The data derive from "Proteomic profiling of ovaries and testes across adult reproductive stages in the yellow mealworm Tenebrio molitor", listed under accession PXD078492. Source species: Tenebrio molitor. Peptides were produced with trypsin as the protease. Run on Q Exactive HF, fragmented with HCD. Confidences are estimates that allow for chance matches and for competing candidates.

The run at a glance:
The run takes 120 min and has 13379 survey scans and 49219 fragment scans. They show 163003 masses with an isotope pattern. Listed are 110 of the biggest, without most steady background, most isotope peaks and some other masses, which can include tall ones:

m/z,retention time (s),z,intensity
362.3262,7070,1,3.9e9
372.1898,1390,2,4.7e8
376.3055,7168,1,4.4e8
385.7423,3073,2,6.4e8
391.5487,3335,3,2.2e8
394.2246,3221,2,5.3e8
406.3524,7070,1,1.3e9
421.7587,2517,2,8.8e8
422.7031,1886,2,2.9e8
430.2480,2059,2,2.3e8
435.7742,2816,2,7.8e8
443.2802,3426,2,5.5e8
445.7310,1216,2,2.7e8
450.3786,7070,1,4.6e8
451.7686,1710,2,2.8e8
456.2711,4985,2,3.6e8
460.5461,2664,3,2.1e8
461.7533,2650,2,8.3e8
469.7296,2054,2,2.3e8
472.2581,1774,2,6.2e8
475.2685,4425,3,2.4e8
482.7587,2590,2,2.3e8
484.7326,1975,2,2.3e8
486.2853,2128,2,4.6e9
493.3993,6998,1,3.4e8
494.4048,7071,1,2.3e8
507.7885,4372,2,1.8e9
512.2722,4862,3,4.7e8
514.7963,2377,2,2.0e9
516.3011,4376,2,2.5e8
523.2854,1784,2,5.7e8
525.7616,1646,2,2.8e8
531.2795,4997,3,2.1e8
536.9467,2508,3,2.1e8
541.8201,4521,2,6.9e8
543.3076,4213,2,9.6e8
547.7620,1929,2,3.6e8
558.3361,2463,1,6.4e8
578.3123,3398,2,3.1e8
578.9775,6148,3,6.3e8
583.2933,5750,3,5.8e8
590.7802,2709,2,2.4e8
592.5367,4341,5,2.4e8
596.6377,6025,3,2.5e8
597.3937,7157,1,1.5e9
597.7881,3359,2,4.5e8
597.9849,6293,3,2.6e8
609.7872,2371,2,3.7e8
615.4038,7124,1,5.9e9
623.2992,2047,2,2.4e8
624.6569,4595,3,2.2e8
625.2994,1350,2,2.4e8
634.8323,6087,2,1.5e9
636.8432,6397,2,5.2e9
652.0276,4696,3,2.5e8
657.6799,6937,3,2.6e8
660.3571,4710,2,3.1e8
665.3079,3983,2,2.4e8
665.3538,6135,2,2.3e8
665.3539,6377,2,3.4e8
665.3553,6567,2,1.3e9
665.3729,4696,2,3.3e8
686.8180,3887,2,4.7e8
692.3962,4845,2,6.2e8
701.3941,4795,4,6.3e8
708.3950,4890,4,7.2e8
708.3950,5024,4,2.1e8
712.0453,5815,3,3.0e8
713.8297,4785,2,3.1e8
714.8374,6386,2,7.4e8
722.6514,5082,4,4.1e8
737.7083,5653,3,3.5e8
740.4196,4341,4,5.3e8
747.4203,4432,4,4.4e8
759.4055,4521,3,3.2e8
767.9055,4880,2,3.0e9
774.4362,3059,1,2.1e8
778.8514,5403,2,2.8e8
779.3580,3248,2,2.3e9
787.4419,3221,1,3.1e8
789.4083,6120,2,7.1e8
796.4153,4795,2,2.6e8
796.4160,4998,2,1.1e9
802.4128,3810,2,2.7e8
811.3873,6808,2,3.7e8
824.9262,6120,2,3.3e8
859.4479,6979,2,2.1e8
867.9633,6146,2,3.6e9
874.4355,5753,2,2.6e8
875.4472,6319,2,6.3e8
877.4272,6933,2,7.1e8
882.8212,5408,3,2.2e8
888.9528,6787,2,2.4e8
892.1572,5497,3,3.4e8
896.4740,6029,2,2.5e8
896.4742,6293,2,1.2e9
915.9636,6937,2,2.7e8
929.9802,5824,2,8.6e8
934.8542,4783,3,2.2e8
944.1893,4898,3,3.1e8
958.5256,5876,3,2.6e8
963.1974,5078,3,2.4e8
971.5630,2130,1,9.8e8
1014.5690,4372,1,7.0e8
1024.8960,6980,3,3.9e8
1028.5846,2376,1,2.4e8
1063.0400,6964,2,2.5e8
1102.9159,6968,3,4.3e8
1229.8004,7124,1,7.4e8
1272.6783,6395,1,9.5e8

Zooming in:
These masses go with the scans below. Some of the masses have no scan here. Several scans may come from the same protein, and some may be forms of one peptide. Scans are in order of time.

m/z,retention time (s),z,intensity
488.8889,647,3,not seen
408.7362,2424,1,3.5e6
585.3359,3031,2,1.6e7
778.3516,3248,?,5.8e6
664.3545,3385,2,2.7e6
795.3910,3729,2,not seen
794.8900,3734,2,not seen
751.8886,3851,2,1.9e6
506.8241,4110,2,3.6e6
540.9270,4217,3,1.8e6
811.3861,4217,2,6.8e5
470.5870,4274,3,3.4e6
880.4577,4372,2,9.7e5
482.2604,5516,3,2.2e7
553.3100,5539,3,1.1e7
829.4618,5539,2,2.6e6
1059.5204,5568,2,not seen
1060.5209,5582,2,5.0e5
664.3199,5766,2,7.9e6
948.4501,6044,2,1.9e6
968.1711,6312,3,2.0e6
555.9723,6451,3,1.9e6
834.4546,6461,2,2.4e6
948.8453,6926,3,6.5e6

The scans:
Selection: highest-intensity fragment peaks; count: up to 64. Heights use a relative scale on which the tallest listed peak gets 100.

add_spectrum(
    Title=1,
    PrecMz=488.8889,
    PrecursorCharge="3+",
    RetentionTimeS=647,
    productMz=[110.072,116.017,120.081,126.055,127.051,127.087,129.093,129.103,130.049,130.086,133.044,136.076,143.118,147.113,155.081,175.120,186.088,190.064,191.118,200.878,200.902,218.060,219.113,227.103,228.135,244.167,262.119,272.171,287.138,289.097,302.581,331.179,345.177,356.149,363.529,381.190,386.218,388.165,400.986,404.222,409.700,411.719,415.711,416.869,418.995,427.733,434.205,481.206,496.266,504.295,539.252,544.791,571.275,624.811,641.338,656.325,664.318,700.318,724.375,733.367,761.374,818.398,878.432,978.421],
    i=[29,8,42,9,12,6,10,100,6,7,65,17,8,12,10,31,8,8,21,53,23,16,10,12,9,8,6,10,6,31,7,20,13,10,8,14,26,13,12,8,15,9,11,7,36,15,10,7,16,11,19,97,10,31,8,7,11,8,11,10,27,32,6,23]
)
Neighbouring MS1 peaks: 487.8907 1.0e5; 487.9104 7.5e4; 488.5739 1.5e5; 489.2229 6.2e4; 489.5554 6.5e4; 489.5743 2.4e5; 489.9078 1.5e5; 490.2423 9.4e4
Identified fragments:
175.120: y1+ +R
504.295: y4+ +SNK
664.318: y5+ +C[Carbamidomethyl]
761.374: y6+ +P
381.190: y6++
818.398: y7+ +G
409.700: y7++
978.421: y8+ +C[Carbamidomethyl]
539.252: y9++ +V
218.060: b2+ +C[Carbamidomethyl]G
289.097: b3+ +A
388.165: b4+ +V
481.206: y8-NH3++
133.044: a1+
190.064: a2+
228.135: internal GAV
Likeliest peptide: C[Carbamidomethyl]GAVVC[Carbamidomethyl]GPC[Carbamidomethyl]SNKR
Estimated confidence: 99%
Protein: E3 ubiquitin-protein ligase Topors (GEV33_012156, A0A8J6HAS3)

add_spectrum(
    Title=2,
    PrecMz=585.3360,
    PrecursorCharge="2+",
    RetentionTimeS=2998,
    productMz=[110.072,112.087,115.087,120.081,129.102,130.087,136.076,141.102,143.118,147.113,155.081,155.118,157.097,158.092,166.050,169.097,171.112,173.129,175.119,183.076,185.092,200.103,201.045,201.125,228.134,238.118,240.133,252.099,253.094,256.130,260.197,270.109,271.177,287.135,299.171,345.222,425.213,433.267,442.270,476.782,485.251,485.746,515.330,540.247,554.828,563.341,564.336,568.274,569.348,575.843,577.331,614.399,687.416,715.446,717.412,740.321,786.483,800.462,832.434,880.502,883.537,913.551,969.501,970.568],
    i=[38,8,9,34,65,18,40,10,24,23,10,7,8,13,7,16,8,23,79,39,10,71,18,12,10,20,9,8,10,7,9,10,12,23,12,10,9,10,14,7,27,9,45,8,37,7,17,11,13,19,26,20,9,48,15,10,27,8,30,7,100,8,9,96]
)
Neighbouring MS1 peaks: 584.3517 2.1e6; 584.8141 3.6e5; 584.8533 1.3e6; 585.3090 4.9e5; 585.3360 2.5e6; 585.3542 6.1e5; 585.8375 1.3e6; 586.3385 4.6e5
Identified fragments:
175.119: y1+ +R
345.222: y3+ +AV
515.330: y5+ +GL
614.399: y6+ +V
715.446: y7+ +T
786.483: y8+ +A
883.537: y9+ +P
442.270: y9++
970.568: y10+ +S
200.103: b2+ +AQ
287.135: b3+ +S
158.092: y1-NH3+
433.267: y9-H2O++
476.782: y10-H2O++
183.076: b2-NH3+
270.109: b3-NH3+
129.102: internal VG-CO
141.102: internal PA-CO
143.118: internal GL-CO
157.097: internal VG
169.097: internal PA
171.112: internal GL
173.129: internal TV-CO
185.092: internal SP
201.125: internal TV
238.118: internal SPA-H2O
256.130: internal SPA
112.087: imm. R-NH3
Likeliest peptide: AQSPATVGLAVR
Estimated confidence: 99%
Protein: Elongin-B (GEV33_009104, A0A8J6HGF1)

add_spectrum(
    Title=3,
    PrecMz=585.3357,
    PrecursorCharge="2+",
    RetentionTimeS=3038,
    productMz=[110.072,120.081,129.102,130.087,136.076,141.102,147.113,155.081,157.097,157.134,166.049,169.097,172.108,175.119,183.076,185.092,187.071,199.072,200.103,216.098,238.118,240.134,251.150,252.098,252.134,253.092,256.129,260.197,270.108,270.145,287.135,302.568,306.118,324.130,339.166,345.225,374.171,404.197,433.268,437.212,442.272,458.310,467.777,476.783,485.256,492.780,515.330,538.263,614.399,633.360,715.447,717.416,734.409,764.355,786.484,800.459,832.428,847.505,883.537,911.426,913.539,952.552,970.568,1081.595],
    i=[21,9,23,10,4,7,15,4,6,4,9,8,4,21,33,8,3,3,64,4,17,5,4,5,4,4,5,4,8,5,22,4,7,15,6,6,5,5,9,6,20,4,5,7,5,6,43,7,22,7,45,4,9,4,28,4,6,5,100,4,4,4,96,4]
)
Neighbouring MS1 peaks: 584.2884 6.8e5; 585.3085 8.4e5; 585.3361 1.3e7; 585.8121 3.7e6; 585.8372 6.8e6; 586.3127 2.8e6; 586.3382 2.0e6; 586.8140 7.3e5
Same precursor as scan 2. The peaks in common include that scan's y3+, y5+, y6+, y7+, y8+, y9+, y9++ and y10+.
Identified fragments:
175.119: y1+ +R
345.225: y3+ +AV
458.310: y4+ +L
515.330: y5+ +G
614.399: y6+ +V
715.447: y7+ +T
786.484: y8+ +A
883.537: y9+ +P
442.272: y9++
970.568: y10+ +S
200.103: b2+ +AQ
287.135: b3+ +S
433.268: y9-H2O++
952.552: y10-H2O+
476.783: y10-H2O++
1081.595: y11-NH3+
183.076: b2-NH3+
270.108: b3-NH3+
437.212: b5-H2O+
538.263: b6-H2O+
172.108: a2+
129.102: internal VG-CO
141.102: internal PA-CO
157.097: internal VG
169.097: internal PA
185.092: internal SP
216.098: internal QS
238.118: internal SPA-H2O
252.134: internal PAT-H2O
256.129: internal SPA
270.145: internal PAT
Likeliest peptide: AQSPATVGLAVR
Estimated confidence: 99%
Protein: Elongin-B (GEV33_009104, A0A8J6HGF1)
Likely co-fragmented peptide: GEHLTPEFIK (2+, m/z 585.81): y1+ 147.113, b2+ 187.071, y2+ 260.197, b3+ 324.130, y5+ 633.360, y6+ 734.409, b7+ 764.355, b8+ 911.426

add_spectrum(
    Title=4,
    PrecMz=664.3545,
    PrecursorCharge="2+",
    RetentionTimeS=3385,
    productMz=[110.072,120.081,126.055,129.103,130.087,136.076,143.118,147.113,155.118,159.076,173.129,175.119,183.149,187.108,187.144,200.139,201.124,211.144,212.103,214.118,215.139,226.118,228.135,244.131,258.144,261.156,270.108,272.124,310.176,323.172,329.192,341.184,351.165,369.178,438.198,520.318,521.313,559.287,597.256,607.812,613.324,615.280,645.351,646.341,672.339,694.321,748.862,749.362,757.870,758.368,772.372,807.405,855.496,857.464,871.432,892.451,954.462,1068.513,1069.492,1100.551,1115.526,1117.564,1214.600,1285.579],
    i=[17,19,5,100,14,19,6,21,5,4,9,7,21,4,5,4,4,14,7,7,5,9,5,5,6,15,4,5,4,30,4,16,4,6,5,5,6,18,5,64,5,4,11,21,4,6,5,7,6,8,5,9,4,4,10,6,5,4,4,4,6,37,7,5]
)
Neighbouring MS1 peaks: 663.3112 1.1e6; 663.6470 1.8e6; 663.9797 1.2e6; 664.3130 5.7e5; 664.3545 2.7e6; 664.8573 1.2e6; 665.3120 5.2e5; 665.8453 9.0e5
Identified fragments:
147.113: y1+ +K
261.156: y2+ +N
521.313: y4+ +LF
892.451: y7+ +DQQ
1117.564: y9+ +PQ
559.287: y9++
607.812: y10++ +P
211.144: b2+ +IP
807.405: b7+
129.103: y1-H2O+
130.087: y1-NH3+
244.131: y2-NH3+
183.149: a2+
323.172: internal PPQ
438.198: internal PPQD
120.081: imm. F
Likeliest peptide: IPPQDQQLFNK
Estimated confidence: 99%
Protein: Elongin-B (GEV33_009104, A0A8J6HGF1)

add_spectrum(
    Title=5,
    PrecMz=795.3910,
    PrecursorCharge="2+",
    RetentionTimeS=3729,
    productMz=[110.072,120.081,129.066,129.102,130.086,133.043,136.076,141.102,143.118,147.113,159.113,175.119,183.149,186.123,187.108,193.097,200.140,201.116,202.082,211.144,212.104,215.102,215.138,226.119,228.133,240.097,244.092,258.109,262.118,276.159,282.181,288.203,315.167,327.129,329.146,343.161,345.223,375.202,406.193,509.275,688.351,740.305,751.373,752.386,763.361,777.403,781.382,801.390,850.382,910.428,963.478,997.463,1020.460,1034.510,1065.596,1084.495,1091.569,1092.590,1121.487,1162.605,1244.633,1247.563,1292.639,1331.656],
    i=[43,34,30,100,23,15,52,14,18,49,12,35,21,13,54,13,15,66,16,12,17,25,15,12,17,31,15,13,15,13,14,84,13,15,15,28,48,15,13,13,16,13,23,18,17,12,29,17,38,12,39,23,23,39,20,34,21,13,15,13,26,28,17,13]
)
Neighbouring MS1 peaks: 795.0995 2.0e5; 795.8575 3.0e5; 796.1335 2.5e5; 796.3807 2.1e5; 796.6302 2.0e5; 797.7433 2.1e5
Identified fragments:
147.113: y1+ +K
276.159: y2+ +E
763.361: y7+
850.382: y8+ +S
963.478: y9+ +L
1034.510: y10+ +A
1244.633: y12+ +PI
1331.656: y13+ +S
258.109: b2+ +EQ
129.102: y1-H2O+
130.086: y1-NH3+
240.097: b2-H2O+
327.129: b3-H2O+
Likeliest peptide: EQSPIALSESAAEEK picked at isotope +1
Estimated confidence: 99%
Protein: Lysine-specific demethylase 6A (GEV33_000182, A0A8J6LKR6)

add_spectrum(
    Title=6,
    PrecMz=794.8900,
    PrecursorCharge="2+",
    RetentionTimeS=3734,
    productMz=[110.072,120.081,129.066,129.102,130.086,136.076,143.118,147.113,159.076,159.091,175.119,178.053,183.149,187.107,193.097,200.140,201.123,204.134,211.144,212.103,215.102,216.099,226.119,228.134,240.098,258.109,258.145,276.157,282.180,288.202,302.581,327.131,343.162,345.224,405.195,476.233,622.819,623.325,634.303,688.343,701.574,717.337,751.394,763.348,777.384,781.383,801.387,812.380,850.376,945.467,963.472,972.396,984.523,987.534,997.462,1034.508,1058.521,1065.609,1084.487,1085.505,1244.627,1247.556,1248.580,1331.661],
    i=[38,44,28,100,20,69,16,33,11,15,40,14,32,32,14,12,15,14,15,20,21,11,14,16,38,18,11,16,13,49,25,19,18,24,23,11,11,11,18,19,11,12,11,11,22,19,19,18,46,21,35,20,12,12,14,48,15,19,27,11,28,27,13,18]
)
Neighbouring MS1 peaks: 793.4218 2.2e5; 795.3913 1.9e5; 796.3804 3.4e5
Identified fragments:
147.113: y1+ +K
276.157: y2+ +E
405.195: y3+ +E
476.233: y4+ +A
634.303: y6+ +SA
763.348: y7+ +E
850.376: y8+ +S
963.472: y9+ +L
1034.508: y10+ +A
1244.627: y12+ +PI
622.819: y12++
1331.661: y13+ +S
258.109: b2+ +EQ
129.102: y1-H2O+
130.086: y1-NH3+
258.145: y2-H2O+
945.467: y9-H2O+
240.098: b2-H2O+
327.131: b3-H2O+
282.180: internal PIA
623.325: y12++ isotope
Likeliest peptide: EQSPIALSESAAEEK
Estimated confidence: 99%
Protein: Lysine-specific demethylase 6A (GEV33_000182, A0A8J6LKR6)

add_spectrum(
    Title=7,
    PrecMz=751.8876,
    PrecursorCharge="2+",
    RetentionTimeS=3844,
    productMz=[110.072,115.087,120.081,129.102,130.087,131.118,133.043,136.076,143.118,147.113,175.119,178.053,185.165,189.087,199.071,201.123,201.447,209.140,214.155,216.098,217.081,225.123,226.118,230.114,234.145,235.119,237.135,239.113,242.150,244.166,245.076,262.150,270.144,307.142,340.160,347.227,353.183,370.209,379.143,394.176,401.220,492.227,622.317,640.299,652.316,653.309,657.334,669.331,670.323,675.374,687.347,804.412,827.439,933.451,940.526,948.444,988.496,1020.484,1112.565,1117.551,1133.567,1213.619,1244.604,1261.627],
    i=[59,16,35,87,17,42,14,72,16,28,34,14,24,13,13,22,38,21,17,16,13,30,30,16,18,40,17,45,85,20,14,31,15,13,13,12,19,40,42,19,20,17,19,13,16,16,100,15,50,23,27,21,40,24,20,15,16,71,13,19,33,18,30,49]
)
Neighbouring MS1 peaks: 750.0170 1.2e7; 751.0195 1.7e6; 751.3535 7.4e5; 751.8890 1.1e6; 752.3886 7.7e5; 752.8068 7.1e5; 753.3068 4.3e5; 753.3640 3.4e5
Identified fragments:
147.113: y1+ +K
234.145: y2+ +S
347.227: y3+ +L
804.412: y7+
933.451: y8+ +E
1020.484: y9+ +S
1133.567: y10+ +L
1261.627: y11+ +Q
242.150: b2+ +LQ
370.209: b3+ +Q
129.102: y1-H2O+
130.087: y1-NH3+
1244.604: y11-NH3+
622.317: y11-H2O++
225.123: b2-NH3+
353.183: b3-NH3+
214.155: a2+
Likeliest peptide: LQQLSEEAEQLSK
Estimated confidence: 99%
Protein: VPS37 C-terminal domain-containing protein (GEV33_011427, A0A8J6HBB2)

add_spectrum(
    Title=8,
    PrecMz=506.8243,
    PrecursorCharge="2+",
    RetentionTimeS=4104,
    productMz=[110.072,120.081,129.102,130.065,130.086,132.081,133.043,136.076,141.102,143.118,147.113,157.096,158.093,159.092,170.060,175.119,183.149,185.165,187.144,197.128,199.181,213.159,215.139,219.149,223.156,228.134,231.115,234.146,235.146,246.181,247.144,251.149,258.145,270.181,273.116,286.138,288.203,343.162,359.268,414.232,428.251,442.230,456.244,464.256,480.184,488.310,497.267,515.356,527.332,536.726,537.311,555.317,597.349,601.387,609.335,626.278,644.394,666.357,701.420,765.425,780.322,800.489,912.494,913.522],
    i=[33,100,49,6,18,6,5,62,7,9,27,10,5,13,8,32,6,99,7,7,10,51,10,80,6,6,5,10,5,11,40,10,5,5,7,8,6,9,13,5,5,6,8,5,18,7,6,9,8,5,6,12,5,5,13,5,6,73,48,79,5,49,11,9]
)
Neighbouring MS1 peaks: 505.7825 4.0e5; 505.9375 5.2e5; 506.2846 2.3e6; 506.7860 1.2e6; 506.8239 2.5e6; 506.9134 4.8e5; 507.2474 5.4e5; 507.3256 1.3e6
Identified fragments:
147.113: y1+ +K
246.181: y2+ +V
359.268: y3+ +L
515.356: y5+ +GV
644.394: y6+ +E
701.420: y7+ +G
800.489: y8+ +V
213.159: b2+ +VL
555.317: b6+
129.102: y1-H2O+
130.086: y1-NH3+
537.311: b6-H2O+
185.165: a2+
270.181: internal LVG
286.138: internal VGE
343.162: internal VGEG
Likeliest peptide: VLVGEGVLVK
Estimated confidence: 99%
Protein: E3 ubiquitin-protein ligase Topors (GEV33_012156, A0A8J6HAS3)
Likely co-fragmented peptide: VFVGGLTYR (2+, m/z 506.28): y1+ 175.119, b2+ 247.144, y5+ 609.335, y6+ 666.357, y7+ 765.425, y8+ 912.494

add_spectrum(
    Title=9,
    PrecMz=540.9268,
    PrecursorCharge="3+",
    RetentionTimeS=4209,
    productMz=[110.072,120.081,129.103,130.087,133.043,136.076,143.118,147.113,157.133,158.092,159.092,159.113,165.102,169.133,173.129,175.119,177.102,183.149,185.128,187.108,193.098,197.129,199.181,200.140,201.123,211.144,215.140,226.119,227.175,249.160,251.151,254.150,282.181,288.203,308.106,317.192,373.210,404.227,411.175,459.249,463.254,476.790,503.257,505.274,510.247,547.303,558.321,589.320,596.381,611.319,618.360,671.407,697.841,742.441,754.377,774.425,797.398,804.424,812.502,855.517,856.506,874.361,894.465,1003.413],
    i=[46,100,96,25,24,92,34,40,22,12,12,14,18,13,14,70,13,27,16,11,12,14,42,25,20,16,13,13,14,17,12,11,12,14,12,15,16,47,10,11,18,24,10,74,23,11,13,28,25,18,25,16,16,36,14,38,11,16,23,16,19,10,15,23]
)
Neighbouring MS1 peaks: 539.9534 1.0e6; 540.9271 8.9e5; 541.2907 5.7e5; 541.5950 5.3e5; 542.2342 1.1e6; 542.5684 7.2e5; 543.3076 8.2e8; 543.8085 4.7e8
Identified fragments:
175.119: y1+ +R
317.192: y3+ +AA
404.227: y4+ +S
505.274: y5+ +T
618.360: y6+ +L
804.424: y8+ +GE
510.247: b4+
874.361: b7+ +C[Carbamidomethyl]FG
1003.413: b8+ +E
158.092: y1-NH3+
373.210: internal LTSA
110.072: imm. H
120.081: imm. F
133.043: imm. C(cam)
Likeliest peptide: VC[Carbamidomethyl]LHC[Carbamidomethyl]FGELTSAAR
Estimated confidence: 99%
Protein: E3 ubiquitin-protein ligase Topors (GEV33_012156, A0A8J6HAS3)

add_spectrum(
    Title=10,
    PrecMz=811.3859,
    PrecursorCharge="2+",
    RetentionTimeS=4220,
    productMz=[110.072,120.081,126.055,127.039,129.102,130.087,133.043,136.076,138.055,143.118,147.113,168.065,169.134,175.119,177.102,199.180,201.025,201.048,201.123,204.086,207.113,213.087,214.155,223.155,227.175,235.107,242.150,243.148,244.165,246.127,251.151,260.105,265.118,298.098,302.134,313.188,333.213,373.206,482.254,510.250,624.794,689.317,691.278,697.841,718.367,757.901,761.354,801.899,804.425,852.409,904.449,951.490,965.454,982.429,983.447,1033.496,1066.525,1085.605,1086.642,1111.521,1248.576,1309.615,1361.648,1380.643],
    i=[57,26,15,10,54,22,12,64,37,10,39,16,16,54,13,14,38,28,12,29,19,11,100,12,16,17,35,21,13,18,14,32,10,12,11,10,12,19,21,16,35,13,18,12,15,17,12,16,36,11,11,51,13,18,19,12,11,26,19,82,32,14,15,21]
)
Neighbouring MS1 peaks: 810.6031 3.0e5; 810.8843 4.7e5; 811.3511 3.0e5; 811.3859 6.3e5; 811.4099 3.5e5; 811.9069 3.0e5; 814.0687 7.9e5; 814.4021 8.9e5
Identified fragments:
175.119: y1+ +R
804.425: y8+
951.490: y9+ +F
1111.521: y10+ +C[Carbamidomethyl]
1248.576: y11+ +H
624.794: y11++
1361.648: y12+ +L
761.354: y13++ +C[Carbamidomethyl]
260.105: b2+ +VC[Carbamidomethyl]
510.250: b4+ +LH
482.254: a4+
373.206: internal LTSA
110.072: imm. H
120.081: imm. F
133.043: imm. C(cam)
Likeliest peptide: VC[Carbamidomethyl]LHC[Carbamidomethyl]FGELTSAAR picked at isotope +1
Estimated confidence: 99%
Protein: E3 ubiquitin-protein ligase Topors (GEV33_012156, A0A8J6HAS3)

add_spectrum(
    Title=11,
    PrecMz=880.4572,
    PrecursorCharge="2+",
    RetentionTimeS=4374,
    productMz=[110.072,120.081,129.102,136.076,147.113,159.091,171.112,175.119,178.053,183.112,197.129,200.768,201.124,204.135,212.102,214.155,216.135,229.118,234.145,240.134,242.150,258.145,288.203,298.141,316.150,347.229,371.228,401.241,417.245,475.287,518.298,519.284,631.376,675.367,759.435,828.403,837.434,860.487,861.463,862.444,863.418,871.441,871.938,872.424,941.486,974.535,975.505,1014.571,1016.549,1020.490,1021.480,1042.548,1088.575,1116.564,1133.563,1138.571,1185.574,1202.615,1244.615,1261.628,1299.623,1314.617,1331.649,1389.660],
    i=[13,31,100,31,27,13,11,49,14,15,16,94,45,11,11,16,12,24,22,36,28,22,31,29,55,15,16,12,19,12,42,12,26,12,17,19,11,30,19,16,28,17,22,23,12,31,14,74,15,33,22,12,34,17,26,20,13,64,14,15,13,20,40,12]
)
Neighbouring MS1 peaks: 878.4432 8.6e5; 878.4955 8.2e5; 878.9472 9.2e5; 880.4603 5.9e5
Compared with scan 7, the neutral mass is about 257.14 Da heavier. The peaks in common include that scan's y1+, y2+, y3+, y9+, y10+ and y11+.
Identified fragments:
147.113: y1+ +K
234.145: y2+ +S
347.229: y3+ +L
475.287: y4+ +Q
675.367: y6+ +AE
1020.490: y9+ +SEE
1133.563: y10+ +L
1261.628: y11+ +Q
258.145: b2+ +EK
371.228: b3+ +L
129.102: y1-H2O+
216.135: y2-H2O+
240.134: b2-H2O+
1138.571: b10-H2O+
871.938: prec-NH3++
Likeliest peptide: EKLQQLSEEAEQLSK
Estimated confidence: 99%
Protein: VPS37 C-terminal domain-containing protein (GEV33_011427, A0A8J6HBB2)

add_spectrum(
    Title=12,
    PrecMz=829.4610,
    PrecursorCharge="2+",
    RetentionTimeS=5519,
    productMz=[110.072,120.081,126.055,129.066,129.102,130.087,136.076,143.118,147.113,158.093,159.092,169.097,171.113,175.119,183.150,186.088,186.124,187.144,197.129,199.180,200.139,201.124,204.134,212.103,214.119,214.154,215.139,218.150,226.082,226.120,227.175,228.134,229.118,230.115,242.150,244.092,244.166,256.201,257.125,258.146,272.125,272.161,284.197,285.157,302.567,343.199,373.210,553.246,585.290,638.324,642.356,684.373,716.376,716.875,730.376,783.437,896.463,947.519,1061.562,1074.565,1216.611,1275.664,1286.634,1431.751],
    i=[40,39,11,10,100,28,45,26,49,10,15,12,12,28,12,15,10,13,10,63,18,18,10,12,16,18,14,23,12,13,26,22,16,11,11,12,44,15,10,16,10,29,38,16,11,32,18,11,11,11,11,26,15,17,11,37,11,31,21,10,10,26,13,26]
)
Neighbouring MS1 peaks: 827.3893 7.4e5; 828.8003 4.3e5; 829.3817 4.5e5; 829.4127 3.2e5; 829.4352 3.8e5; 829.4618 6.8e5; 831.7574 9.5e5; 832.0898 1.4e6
Identified fragments:
147.113: y1+ +K
218.150: y2+ +A
947.519: y8+
1061.562: y9+ +N
1275.664: y11+ +DV
1431.751: y13+ +GV
716.376: y13++
227.175: b2+ +II
284.197: b3+ +G
129.102: y1-H2O+
130.087: y1-NH3+
200.139: y2-H2O+
201.124: y2-NH3+
199.180: a2+
256.201: a3+
272.125: internal GVD
730.376: internal PDKFEI
120.081: imm. F
716.875: y13++ isotope
Likeliest peptide: IIGVDVNPDKFEIAK
Estimated confidence: 99%
Protein: S-(hydroxymethyl)glutathione dehydrogenase (GEV33_004412, A0A8J6LDF2)

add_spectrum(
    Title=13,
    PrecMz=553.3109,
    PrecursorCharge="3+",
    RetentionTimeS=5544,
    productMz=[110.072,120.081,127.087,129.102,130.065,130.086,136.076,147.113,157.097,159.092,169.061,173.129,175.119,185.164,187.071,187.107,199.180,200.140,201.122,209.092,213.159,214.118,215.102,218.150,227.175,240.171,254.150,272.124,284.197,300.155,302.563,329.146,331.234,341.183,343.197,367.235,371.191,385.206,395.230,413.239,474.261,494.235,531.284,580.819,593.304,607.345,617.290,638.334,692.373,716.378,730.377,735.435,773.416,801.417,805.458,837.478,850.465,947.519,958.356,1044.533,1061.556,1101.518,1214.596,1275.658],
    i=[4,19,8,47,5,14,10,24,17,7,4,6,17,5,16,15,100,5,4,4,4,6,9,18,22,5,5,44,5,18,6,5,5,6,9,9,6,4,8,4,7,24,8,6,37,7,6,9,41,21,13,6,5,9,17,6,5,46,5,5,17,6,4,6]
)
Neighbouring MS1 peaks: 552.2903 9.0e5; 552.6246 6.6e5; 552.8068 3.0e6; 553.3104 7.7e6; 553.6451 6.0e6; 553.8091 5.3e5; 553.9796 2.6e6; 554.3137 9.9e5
The same neutral mass as scan 12, in a different charge state and at about the same time. The peaks in common include that scan's b2+, b3+, y1+, y2+, y8+, y9+, y11+ and y13++.
Identified fragments:
147.113: y1+ +K
218.150: y2+ +A
331.234: y3+ +I
607.345: y5+ +FE
735.435: y6+ +K
850.465: y7+ +D
947.519: y8+ +P
474.261: y8++
1061.556: y9+ +N
531.284: y9++
580.819: y10++ +V
1275.658: y11+ +D
638.334: y11++
716.378: y13++ +GV
227.175: b2+ +II
284.197: b3+ +G
129.102: y1-H2O+
130.086: y1-NH3+
200.140: y2-H2O+
201.122: y2-NH3+
1044.533: y9-NH3+
199.180: a2+
157.097: internal GV
187.107: internal VD-CO
214.118: internal VN
215.102: internal VD
272.124: internal GVD
329.146: internal DVN
341.183: internal PDK
371.191: internal GVDV
385.206: internal IGVD
617.290: internal PDKFE
730.377: internal PDKFEI
120.081: imm. F
Likeliest peptide: IIGVDVNPDKFEIAK
Estimated confidence: 99%
Protein: S-(hydroxymethyl)glutathione dehydrogenase (GEV33_004412, A0A8J6LDF2)

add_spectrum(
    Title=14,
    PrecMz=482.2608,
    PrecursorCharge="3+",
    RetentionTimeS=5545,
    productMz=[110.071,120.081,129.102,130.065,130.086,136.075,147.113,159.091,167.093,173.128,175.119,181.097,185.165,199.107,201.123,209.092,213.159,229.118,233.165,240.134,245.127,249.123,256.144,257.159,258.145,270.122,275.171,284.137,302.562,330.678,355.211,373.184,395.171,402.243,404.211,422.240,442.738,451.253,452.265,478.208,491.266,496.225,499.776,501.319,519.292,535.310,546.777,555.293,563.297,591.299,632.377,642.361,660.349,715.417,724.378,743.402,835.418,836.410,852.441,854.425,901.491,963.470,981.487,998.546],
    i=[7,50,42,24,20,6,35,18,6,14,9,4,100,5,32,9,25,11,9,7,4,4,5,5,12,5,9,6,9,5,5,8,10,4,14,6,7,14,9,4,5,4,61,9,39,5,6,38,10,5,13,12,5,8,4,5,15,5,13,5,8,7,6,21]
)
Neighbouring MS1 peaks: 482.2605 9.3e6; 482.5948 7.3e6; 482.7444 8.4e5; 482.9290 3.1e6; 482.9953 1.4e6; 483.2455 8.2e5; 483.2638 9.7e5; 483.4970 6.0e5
Identified fragments: -
Likeliest peptide: none found

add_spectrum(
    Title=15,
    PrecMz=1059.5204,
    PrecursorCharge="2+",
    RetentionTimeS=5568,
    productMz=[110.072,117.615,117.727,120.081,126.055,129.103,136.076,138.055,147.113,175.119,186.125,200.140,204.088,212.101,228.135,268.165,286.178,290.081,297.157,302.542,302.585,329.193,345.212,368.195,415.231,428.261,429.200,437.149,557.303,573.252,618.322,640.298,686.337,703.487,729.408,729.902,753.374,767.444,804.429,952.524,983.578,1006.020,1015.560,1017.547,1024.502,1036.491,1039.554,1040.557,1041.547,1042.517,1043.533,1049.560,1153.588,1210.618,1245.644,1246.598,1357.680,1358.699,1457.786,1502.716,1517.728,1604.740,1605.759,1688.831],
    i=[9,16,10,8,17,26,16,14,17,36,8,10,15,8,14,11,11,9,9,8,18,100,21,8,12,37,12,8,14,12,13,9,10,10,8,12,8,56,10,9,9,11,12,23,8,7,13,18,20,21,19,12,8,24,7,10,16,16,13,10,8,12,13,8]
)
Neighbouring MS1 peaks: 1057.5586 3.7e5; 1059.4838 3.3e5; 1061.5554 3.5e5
Identified fragments:
175.119: y1+ +R
329.193: y3+ +PG
428.261: y4+ +V
557.303: y5+ +E
767.444: y7+ +PL
952.524: y9+ +GQ
1039.554: y10+ +S
1153.588: y11+ +N
1210.618: y12+ +G
1357.680: y13+ +F
1517.728: y14+ +C[Carbamidomethyl]
1604.740: y15+ +S
286.178: b3+ +IAT
268.165: b3-H2O+
120.081: imm. F
Likeliest peptide: IATVESC[Carbamidomethyl]FGNSGQPLEVPGR
Estimated confidence: 99%
Protein: E3 ubiquitin-protein ligase Topors (GEV33_012156, A0A8J6HAS3)

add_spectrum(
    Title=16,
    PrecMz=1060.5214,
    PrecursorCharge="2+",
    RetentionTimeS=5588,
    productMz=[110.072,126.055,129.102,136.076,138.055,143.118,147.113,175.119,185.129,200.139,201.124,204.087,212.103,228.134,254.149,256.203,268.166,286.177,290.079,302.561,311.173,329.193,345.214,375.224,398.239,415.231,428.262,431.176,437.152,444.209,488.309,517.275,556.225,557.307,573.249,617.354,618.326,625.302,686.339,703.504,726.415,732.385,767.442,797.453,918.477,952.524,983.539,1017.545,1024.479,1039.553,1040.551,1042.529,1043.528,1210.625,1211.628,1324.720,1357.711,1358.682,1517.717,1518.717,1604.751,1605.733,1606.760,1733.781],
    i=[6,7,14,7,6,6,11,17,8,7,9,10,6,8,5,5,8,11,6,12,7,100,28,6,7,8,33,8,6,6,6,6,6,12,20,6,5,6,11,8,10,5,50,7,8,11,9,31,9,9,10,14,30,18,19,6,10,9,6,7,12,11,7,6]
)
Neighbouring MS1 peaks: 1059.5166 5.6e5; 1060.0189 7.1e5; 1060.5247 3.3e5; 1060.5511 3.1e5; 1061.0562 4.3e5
Identified fragments:
175.119: y1+ +R
329.193: y3+ +PG
428.262: y4+ +V
557.307: y5+ +E
767.442: y7+ +PL
952.524: y9+ +GQ
1039.553: y10+ +S
1210.625: y12+ +GN
1517.717: y14+ +C[Carbamidomethyl]F
1604.751: y15+ +S
1733.781: y16+ +E
185.129: b2+ +IA
286.177: b3+ +T
268.166: b3-H2O+
254.149: internal VPG
1040.551: y10+ isotope
1211.628: y12+ isotope
1518.717: y14+ isotope
Likeliest peptide: IATVESC[Carbamidomethyl]FGNSGQPLEVPGR picked at isotope +2
Estimated confidence: 99%
Protein: E3 ubiquitin-protein ligase Topors (GEV33_012156, A0A8J6HAS3)

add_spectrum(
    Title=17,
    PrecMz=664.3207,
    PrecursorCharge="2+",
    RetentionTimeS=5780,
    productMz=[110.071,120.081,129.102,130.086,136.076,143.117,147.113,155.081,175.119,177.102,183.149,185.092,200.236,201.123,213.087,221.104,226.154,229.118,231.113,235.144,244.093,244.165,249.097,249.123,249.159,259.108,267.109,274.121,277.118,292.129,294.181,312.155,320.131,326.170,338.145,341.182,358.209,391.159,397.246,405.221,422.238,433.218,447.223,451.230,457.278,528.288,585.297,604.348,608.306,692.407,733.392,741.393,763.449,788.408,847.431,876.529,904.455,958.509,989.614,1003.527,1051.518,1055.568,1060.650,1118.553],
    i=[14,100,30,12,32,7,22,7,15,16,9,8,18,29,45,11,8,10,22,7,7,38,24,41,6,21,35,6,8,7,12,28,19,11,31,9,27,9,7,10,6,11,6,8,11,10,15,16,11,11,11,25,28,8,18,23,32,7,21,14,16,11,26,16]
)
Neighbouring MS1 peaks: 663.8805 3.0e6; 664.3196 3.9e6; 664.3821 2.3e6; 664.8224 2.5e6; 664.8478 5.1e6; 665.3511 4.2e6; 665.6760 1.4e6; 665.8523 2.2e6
Identified fragments:
147.113: y1+ +K
244.165: y2+ +P
358.209: y3+ +N
457.278: y4+ +V
604.348: y5+ +F
733.392: y6+ +E
847.431: y7+ +N
1051.518: y9+ +GF
277.118: b2+ +EF
129.102: y1-H2O+
130.086: y1-NH3+
226.154: y2-H2O+
341.182: y3-NH3+
259.108: b2-H2O+
249.123: a2+
391.159: internal FNE
120.081: imm. F
Likeliest peptide: EFGFNEFVNPK
Estimated confidence: 99%
Protein: S-(hydroxymethyl)glutathione dehydrogenase (GEV33_004412, A0A8J6LDF2)
Likely co-fragmented peptide: IPDVYGVYQFK (2+, m/z 664.85): y2+ 294.181, b3+ 326.170, y3+ 422.238, y6+ 741.393, y7+ 904.455, y8+ 1003.527, y9+ 1118.553

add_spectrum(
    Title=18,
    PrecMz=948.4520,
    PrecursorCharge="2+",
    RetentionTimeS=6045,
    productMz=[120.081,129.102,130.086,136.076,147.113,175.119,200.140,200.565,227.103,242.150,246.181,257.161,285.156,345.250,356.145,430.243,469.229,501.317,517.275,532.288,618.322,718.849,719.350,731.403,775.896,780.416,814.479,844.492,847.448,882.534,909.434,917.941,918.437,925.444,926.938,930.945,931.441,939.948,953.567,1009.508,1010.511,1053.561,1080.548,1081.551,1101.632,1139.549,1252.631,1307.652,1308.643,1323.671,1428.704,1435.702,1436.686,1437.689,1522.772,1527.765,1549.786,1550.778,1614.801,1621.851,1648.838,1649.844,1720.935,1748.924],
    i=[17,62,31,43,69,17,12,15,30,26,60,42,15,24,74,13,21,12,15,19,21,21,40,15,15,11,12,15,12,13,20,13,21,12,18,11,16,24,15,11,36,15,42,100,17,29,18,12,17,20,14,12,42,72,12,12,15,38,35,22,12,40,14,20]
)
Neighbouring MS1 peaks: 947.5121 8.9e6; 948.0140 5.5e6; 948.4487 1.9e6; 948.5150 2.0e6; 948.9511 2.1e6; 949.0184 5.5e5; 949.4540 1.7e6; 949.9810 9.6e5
Identified fragments:
147.113: y1+ +K
780.416: y6+
1010.511: y8+ +TE
1139.549: y9+ +E
1252.631: y10+ +I
1323.671: y11+ +A
129.102: y1-H2O+
130.086: y1-NH3+
136.076: imm. Y
Likeliest peptide: GGSNQEAIETEYEDLLK
Estimated confidence: 90%
Protein: Lysine-specific demethylase 6A (GEV33_000182, A0A8J6LKR6)
Likely co-fragmented peptide: LRFDVSQYAPEEIVVK (2+, m/z 947.01): y2+ 246.181, y3+ 345.250, b4+ 532.288, b8+ 1009.508, b9+ 1080.548

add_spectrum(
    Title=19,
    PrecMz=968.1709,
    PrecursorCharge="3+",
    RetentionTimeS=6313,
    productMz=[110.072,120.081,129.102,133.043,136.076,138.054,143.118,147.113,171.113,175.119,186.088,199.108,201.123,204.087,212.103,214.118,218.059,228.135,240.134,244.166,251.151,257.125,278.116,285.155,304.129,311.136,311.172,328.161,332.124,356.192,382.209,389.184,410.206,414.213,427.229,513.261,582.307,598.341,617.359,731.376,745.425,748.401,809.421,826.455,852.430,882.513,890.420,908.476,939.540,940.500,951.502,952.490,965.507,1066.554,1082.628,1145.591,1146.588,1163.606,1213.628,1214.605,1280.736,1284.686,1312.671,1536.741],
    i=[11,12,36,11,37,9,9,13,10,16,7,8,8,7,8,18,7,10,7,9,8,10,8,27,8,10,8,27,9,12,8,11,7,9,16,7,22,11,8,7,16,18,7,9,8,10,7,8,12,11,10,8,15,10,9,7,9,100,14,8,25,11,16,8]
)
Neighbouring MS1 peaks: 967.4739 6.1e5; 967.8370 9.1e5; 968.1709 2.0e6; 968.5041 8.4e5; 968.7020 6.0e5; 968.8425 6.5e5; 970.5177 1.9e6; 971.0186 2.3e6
Identified fragments:
147.113: y1+ +K
617.359: y6+
745.425: y8+ +GA
908.476: y9+ +Y
965.507: y10+ +G
1066.554: y11+ +T
1163.606: y12+ +P
582.307: y12++
1536.741: y16+
214.118: b2+ +VN
285.155: b3+ +A
356.192: b4+ +A
427.229: b5+ +A
129.102: y1-H2O+
201.123: y2-NH3+
1145.591: y12-H2O+
1146.588: y12-NH3+
410.206: b5-NH3+
143.118: internal LG-CO
171.113: internal LG
186.088: internal NA
199.108: internal PT
218.059: internal GC[Carbamidomethyl]
228.135: internal LN
240.134: internal AAP
257.125: internal NAA
311.172: internal AAAP
328.161: internal NAAA
133.043: imm. C(cam)
136.076: imm. Y
Likeliest peptide: VNAAAPLDKVC[Carbamidomethyl]LLGC[Carbamidomethyl]GVPTGYGAALNTAK picked at isotope +1
Estimated confidence: 90%
Protein: S-(hydroxymethyl)glutathione dehydrogenase (GEV33_004412, A0A8J6LDF2)

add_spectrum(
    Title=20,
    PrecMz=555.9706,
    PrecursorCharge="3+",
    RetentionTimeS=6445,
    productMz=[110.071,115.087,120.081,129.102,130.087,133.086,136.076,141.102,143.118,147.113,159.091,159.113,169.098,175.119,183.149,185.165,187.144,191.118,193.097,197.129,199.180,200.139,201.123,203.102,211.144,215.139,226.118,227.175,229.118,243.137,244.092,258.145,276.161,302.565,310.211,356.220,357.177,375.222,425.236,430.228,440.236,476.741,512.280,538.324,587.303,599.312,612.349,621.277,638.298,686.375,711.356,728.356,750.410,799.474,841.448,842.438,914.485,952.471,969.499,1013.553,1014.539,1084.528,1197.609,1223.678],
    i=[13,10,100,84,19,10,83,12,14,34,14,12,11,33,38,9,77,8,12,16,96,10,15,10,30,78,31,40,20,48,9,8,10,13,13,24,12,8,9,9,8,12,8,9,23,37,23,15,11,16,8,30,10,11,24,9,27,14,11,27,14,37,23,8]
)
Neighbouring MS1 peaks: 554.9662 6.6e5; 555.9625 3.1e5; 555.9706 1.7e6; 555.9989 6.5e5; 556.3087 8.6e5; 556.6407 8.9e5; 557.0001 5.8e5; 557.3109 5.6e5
Identified fragments:
147.113: y1+ +K
276.161: y2+ +E
375.222: y3+ +V
512.280: y4+ +H
599.312: y5+ +S
728.356: y6+ +E
841.448: y7+ +L
969.499: y8+ +Q
1084.528: y9+ +D
1197.609: y10+ +L
227.175: b2+ +IL
356.220: b3+ +E
129.102: y1-H2O+
130.087: y1-NH3+
258.145: y2-H2O+
952.471: y8-NH3+
476.741: y8-NH3++
711.356: y12-H2O++
199.180: a2+
357.177: internal LDQ
110.071: imm. H
Likeliest peptide: ILEILDQLESHVEK
Estimated confidence: 90%
Protein: Protein kinase domain-containing protein (GEV33_011419, A0A8J6HB22)
Likely co-fragmented peptide: TLTEPIVDLVFHQR (3+, m/z 556.64): y1+ 175.119, b2+ 215.139, y3+ 440.236, y4+ 587.303, y5+ 686.375, y7+ 914.485, y8+ 1013.553

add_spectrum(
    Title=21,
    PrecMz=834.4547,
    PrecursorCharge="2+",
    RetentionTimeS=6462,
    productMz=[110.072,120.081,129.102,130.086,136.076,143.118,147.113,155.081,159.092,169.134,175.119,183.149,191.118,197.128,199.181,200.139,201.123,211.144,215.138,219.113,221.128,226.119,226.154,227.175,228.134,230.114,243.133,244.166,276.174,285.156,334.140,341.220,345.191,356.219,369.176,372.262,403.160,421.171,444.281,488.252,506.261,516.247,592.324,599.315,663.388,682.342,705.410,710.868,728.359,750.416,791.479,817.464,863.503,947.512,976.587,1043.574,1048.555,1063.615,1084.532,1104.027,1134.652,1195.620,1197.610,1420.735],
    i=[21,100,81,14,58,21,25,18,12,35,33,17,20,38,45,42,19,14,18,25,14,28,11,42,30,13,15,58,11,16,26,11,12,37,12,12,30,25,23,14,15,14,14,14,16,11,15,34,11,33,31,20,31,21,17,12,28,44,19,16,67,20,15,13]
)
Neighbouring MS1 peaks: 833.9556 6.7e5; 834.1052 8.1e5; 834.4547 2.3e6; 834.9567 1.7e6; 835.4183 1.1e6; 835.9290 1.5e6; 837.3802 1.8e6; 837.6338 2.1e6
Identified fragments:
147.113: y1+ +K
599.315: y5+
728.359: y6+ +E
1084.532: y9+ +DQL
1197.610: y10+ +L
227.175: b2+ +IL
356.219: b3+ +E
129.102: y1-H2O+
130.086: y1-NH3+
199.181: a2+
110.072: imm. H
Likeliest peptide: ILEILDQLESHVEK picked at isotope +2
Estimated confidence: 80%
Protein: Protein kinase domain-containing protein (GEV33_011419, A0A8J6HB22), if the peptide is right

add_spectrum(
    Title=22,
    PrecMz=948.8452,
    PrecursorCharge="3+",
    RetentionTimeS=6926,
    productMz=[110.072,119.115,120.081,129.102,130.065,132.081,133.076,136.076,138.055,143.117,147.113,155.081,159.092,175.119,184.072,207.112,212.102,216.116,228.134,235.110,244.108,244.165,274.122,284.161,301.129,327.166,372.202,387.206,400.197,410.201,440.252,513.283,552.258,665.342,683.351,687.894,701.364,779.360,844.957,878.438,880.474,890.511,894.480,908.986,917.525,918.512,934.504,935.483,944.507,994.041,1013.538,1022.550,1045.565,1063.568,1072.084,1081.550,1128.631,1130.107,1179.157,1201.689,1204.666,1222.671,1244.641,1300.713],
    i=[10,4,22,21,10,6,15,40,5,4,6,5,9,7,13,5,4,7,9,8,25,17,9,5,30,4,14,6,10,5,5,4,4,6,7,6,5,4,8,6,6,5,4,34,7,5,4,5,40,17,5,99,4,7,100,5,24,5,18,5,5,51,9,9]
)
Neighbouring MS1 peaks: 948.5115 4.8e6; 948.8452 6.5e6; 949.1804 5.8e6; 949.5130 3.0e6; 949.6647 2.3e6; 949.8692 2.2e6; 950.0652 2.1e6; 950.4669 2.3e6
Identified fragments:
175.119: y1+ +R
917.525: y8+
687.894: y12++
844.957: y15++ +GQE
880.474: y16++ +A
908.986: y17++ +G
944.507: y18++ +A
994.041: y19++ +V
1022.550: y20++ +G
1072.084: y21++ +V
1128.631: y22++ +I
1179.157: y23++ +T
1222.671: y24++ +S
1300.713: y26++ +GV
244.108: b2+ +GW
301.129: b3+ +G
400.197: b4+ +V
701.364: b7+ +STI
1013.538: y20-H2O++
1063.568: y21-NH3++
683.351: b7-H2O+
216.116: a2+
372.202: a4+
228.134: internal GVA
120.081: imm. F
159.092: imm. W
Likeliest peptide: GWGVSTIVGVAGAGQEISTRPFQLVTGR picked at isotope +1
Estimated confidence: 99%
Protein: S-(hydroxymethyl)glutathione dehydrogenase (GEV33_004412, A0A8J6LDF2)

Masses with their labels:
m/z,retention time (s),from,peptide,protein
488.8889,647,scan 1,C[Carbamidomethyl]GAVVC[Carbamidomethyl]GPC[Carbamidomethyl]SNKR,E3 ubiquitin-protein ligase Topors (A0A8J6HAS3)
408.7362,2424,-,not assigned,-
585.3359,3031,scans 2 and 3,AQSPATVGLAVR,Elongin-B (A0A8J6HGF1)
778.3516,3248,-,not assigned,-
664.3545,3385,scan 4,IPPQDQQLFNK,Elongin-B (A0A8J6HGF1)
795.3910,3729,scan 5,EQSPIALSESAAEEK picked at isotope +1,Lysine-specific demethylase 6A (A0A8J6LKR6)
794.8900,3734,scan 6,EQSPIALSESAAEEK,Lysine-specific demethylase 6A (A0A8J6LKR6)
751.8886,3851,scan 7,LQQLSEEAEQLSK,VPS37 C-terminal domain-containing protein (A0A8J6HBB2)
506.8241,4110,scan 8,VLVGEGVLVK,E3 ubiquitin-protein ligase Topors (A0A8J6HAS3)
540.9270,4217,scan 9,VC[Carbamidomethyl]LHC[Carbamidomethyl]FGELTSAAR,E3 ubiquitin-protein ligase Topors (A0A8J6HAS3)
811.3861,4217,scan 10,VC[Carbamidomethyl]LHC[Carbamidomethyl]FGELTSAAR picked at isotope +1,E3 ubiquitin-protein ligase Topors (A0A8J6HAS3)
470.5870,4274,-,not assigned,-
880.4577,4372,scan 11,EKLQQLSEEAEQLSK,VPS37 C-terminal domain-containing protein (A0A8J6HBB2)
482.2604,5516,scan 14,not assigned,-
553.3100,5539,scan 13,IIGVDVNPDKFEIAK,S-(hydroxymethyl)glutathione dehydrogenase (A0A8J6LDF2)
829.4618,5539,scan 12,IIGVDVNPDKFEIAK,S-(hydroxymethyl)glutathione dehydrogenase (A0A8J6LDF2)
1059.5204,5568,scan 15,IATVESC[Carbamidomethyl]FGNSGQPLEVPGR,E3 ubiquitin-protein ligase Topors (A0A8J6HAS3)
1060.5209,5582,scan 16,IATVESC[Carbamidomethyl]FGNSGQPLEVPGR picked at isotope +2,E3 ubiquitin-protein ligase Topors (A0A8J6HAS3)
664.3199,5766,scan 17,EFGFNEFVNPK,S-(hydroxymethyl)glutathione dehydrogenase (A0A8J6LDF2)
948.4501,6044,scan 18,GGSNQEAIETEYEDLLK,Lysine-specific demethylase 6A (A0A8J6LKR6)
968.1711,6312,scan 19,VNAAAPLDKVC[Carbamidomethyl]LLGC[Carbamidomethyl]GVPTGYGAALNTAK picked at isotope +1,S-(hydroxymethyl)glutathione dehydrogenase (A0A8J6LDF2)
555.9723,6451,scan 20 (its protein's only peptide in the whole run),ILEILDQLESHVEK,Protein kinase domain-containing protein (A0A8J6HB22) (rests on one peptide)
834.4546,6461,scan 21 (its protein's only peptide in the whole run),ILEILDQLESHVEK picked at isotope +2 (uncertain),"Protein kinase domain-containing protein (A0A8J6HB22), if the peptide is right (rests on one peptide)"
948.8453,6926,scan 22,GWGVSTIVGVAGAGQEISTRPFQLVTGR picked at isotope +1,S-(hydroxymethyl)glutathione dehydrogenase (A0A8J6LDF2)

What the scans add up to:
- Scans 1, 8, 9, 10, 15 and 16: 4 peptides of E3 ubiquitin-protein ligase Topors (GEV33_012156, A0A8J6HAS3). These scans cover residues 2116-2145, 2279-2291 and 2304-2317 of its 2371 residues.
- Scans 2, 3 and 4: 2 peptides of Elongin-B (GEV33_009104, A0A8J6HGF1). These scans cover residues 1970-1980 and 2003-2014 of its 2050 residues.
- Scans 5, 6 and 18: 2 peptides of Lysine-specific demethylase 6A (GEV33_000182, A0A8J6LKR6). These scans cover residues 1315-1331 and 1569-1583 of its 1648 residues.
- Scans 7 and 11: 2 peptides of VPS37 C-terminal domain-containing protein (GEV33_011427, A0A8J6HBB2). These scans cover residues 80-94 of its 225 residues.
- Scans 12, 13, 17, 19 and 22: 4 peptides of S-(hydroxymethyl)glutathione dehydrogenase (GEV33_004412, A0A8J6LDF2). These scans cover residues 433-461, 492-517 and 558-585 of its 653 residues.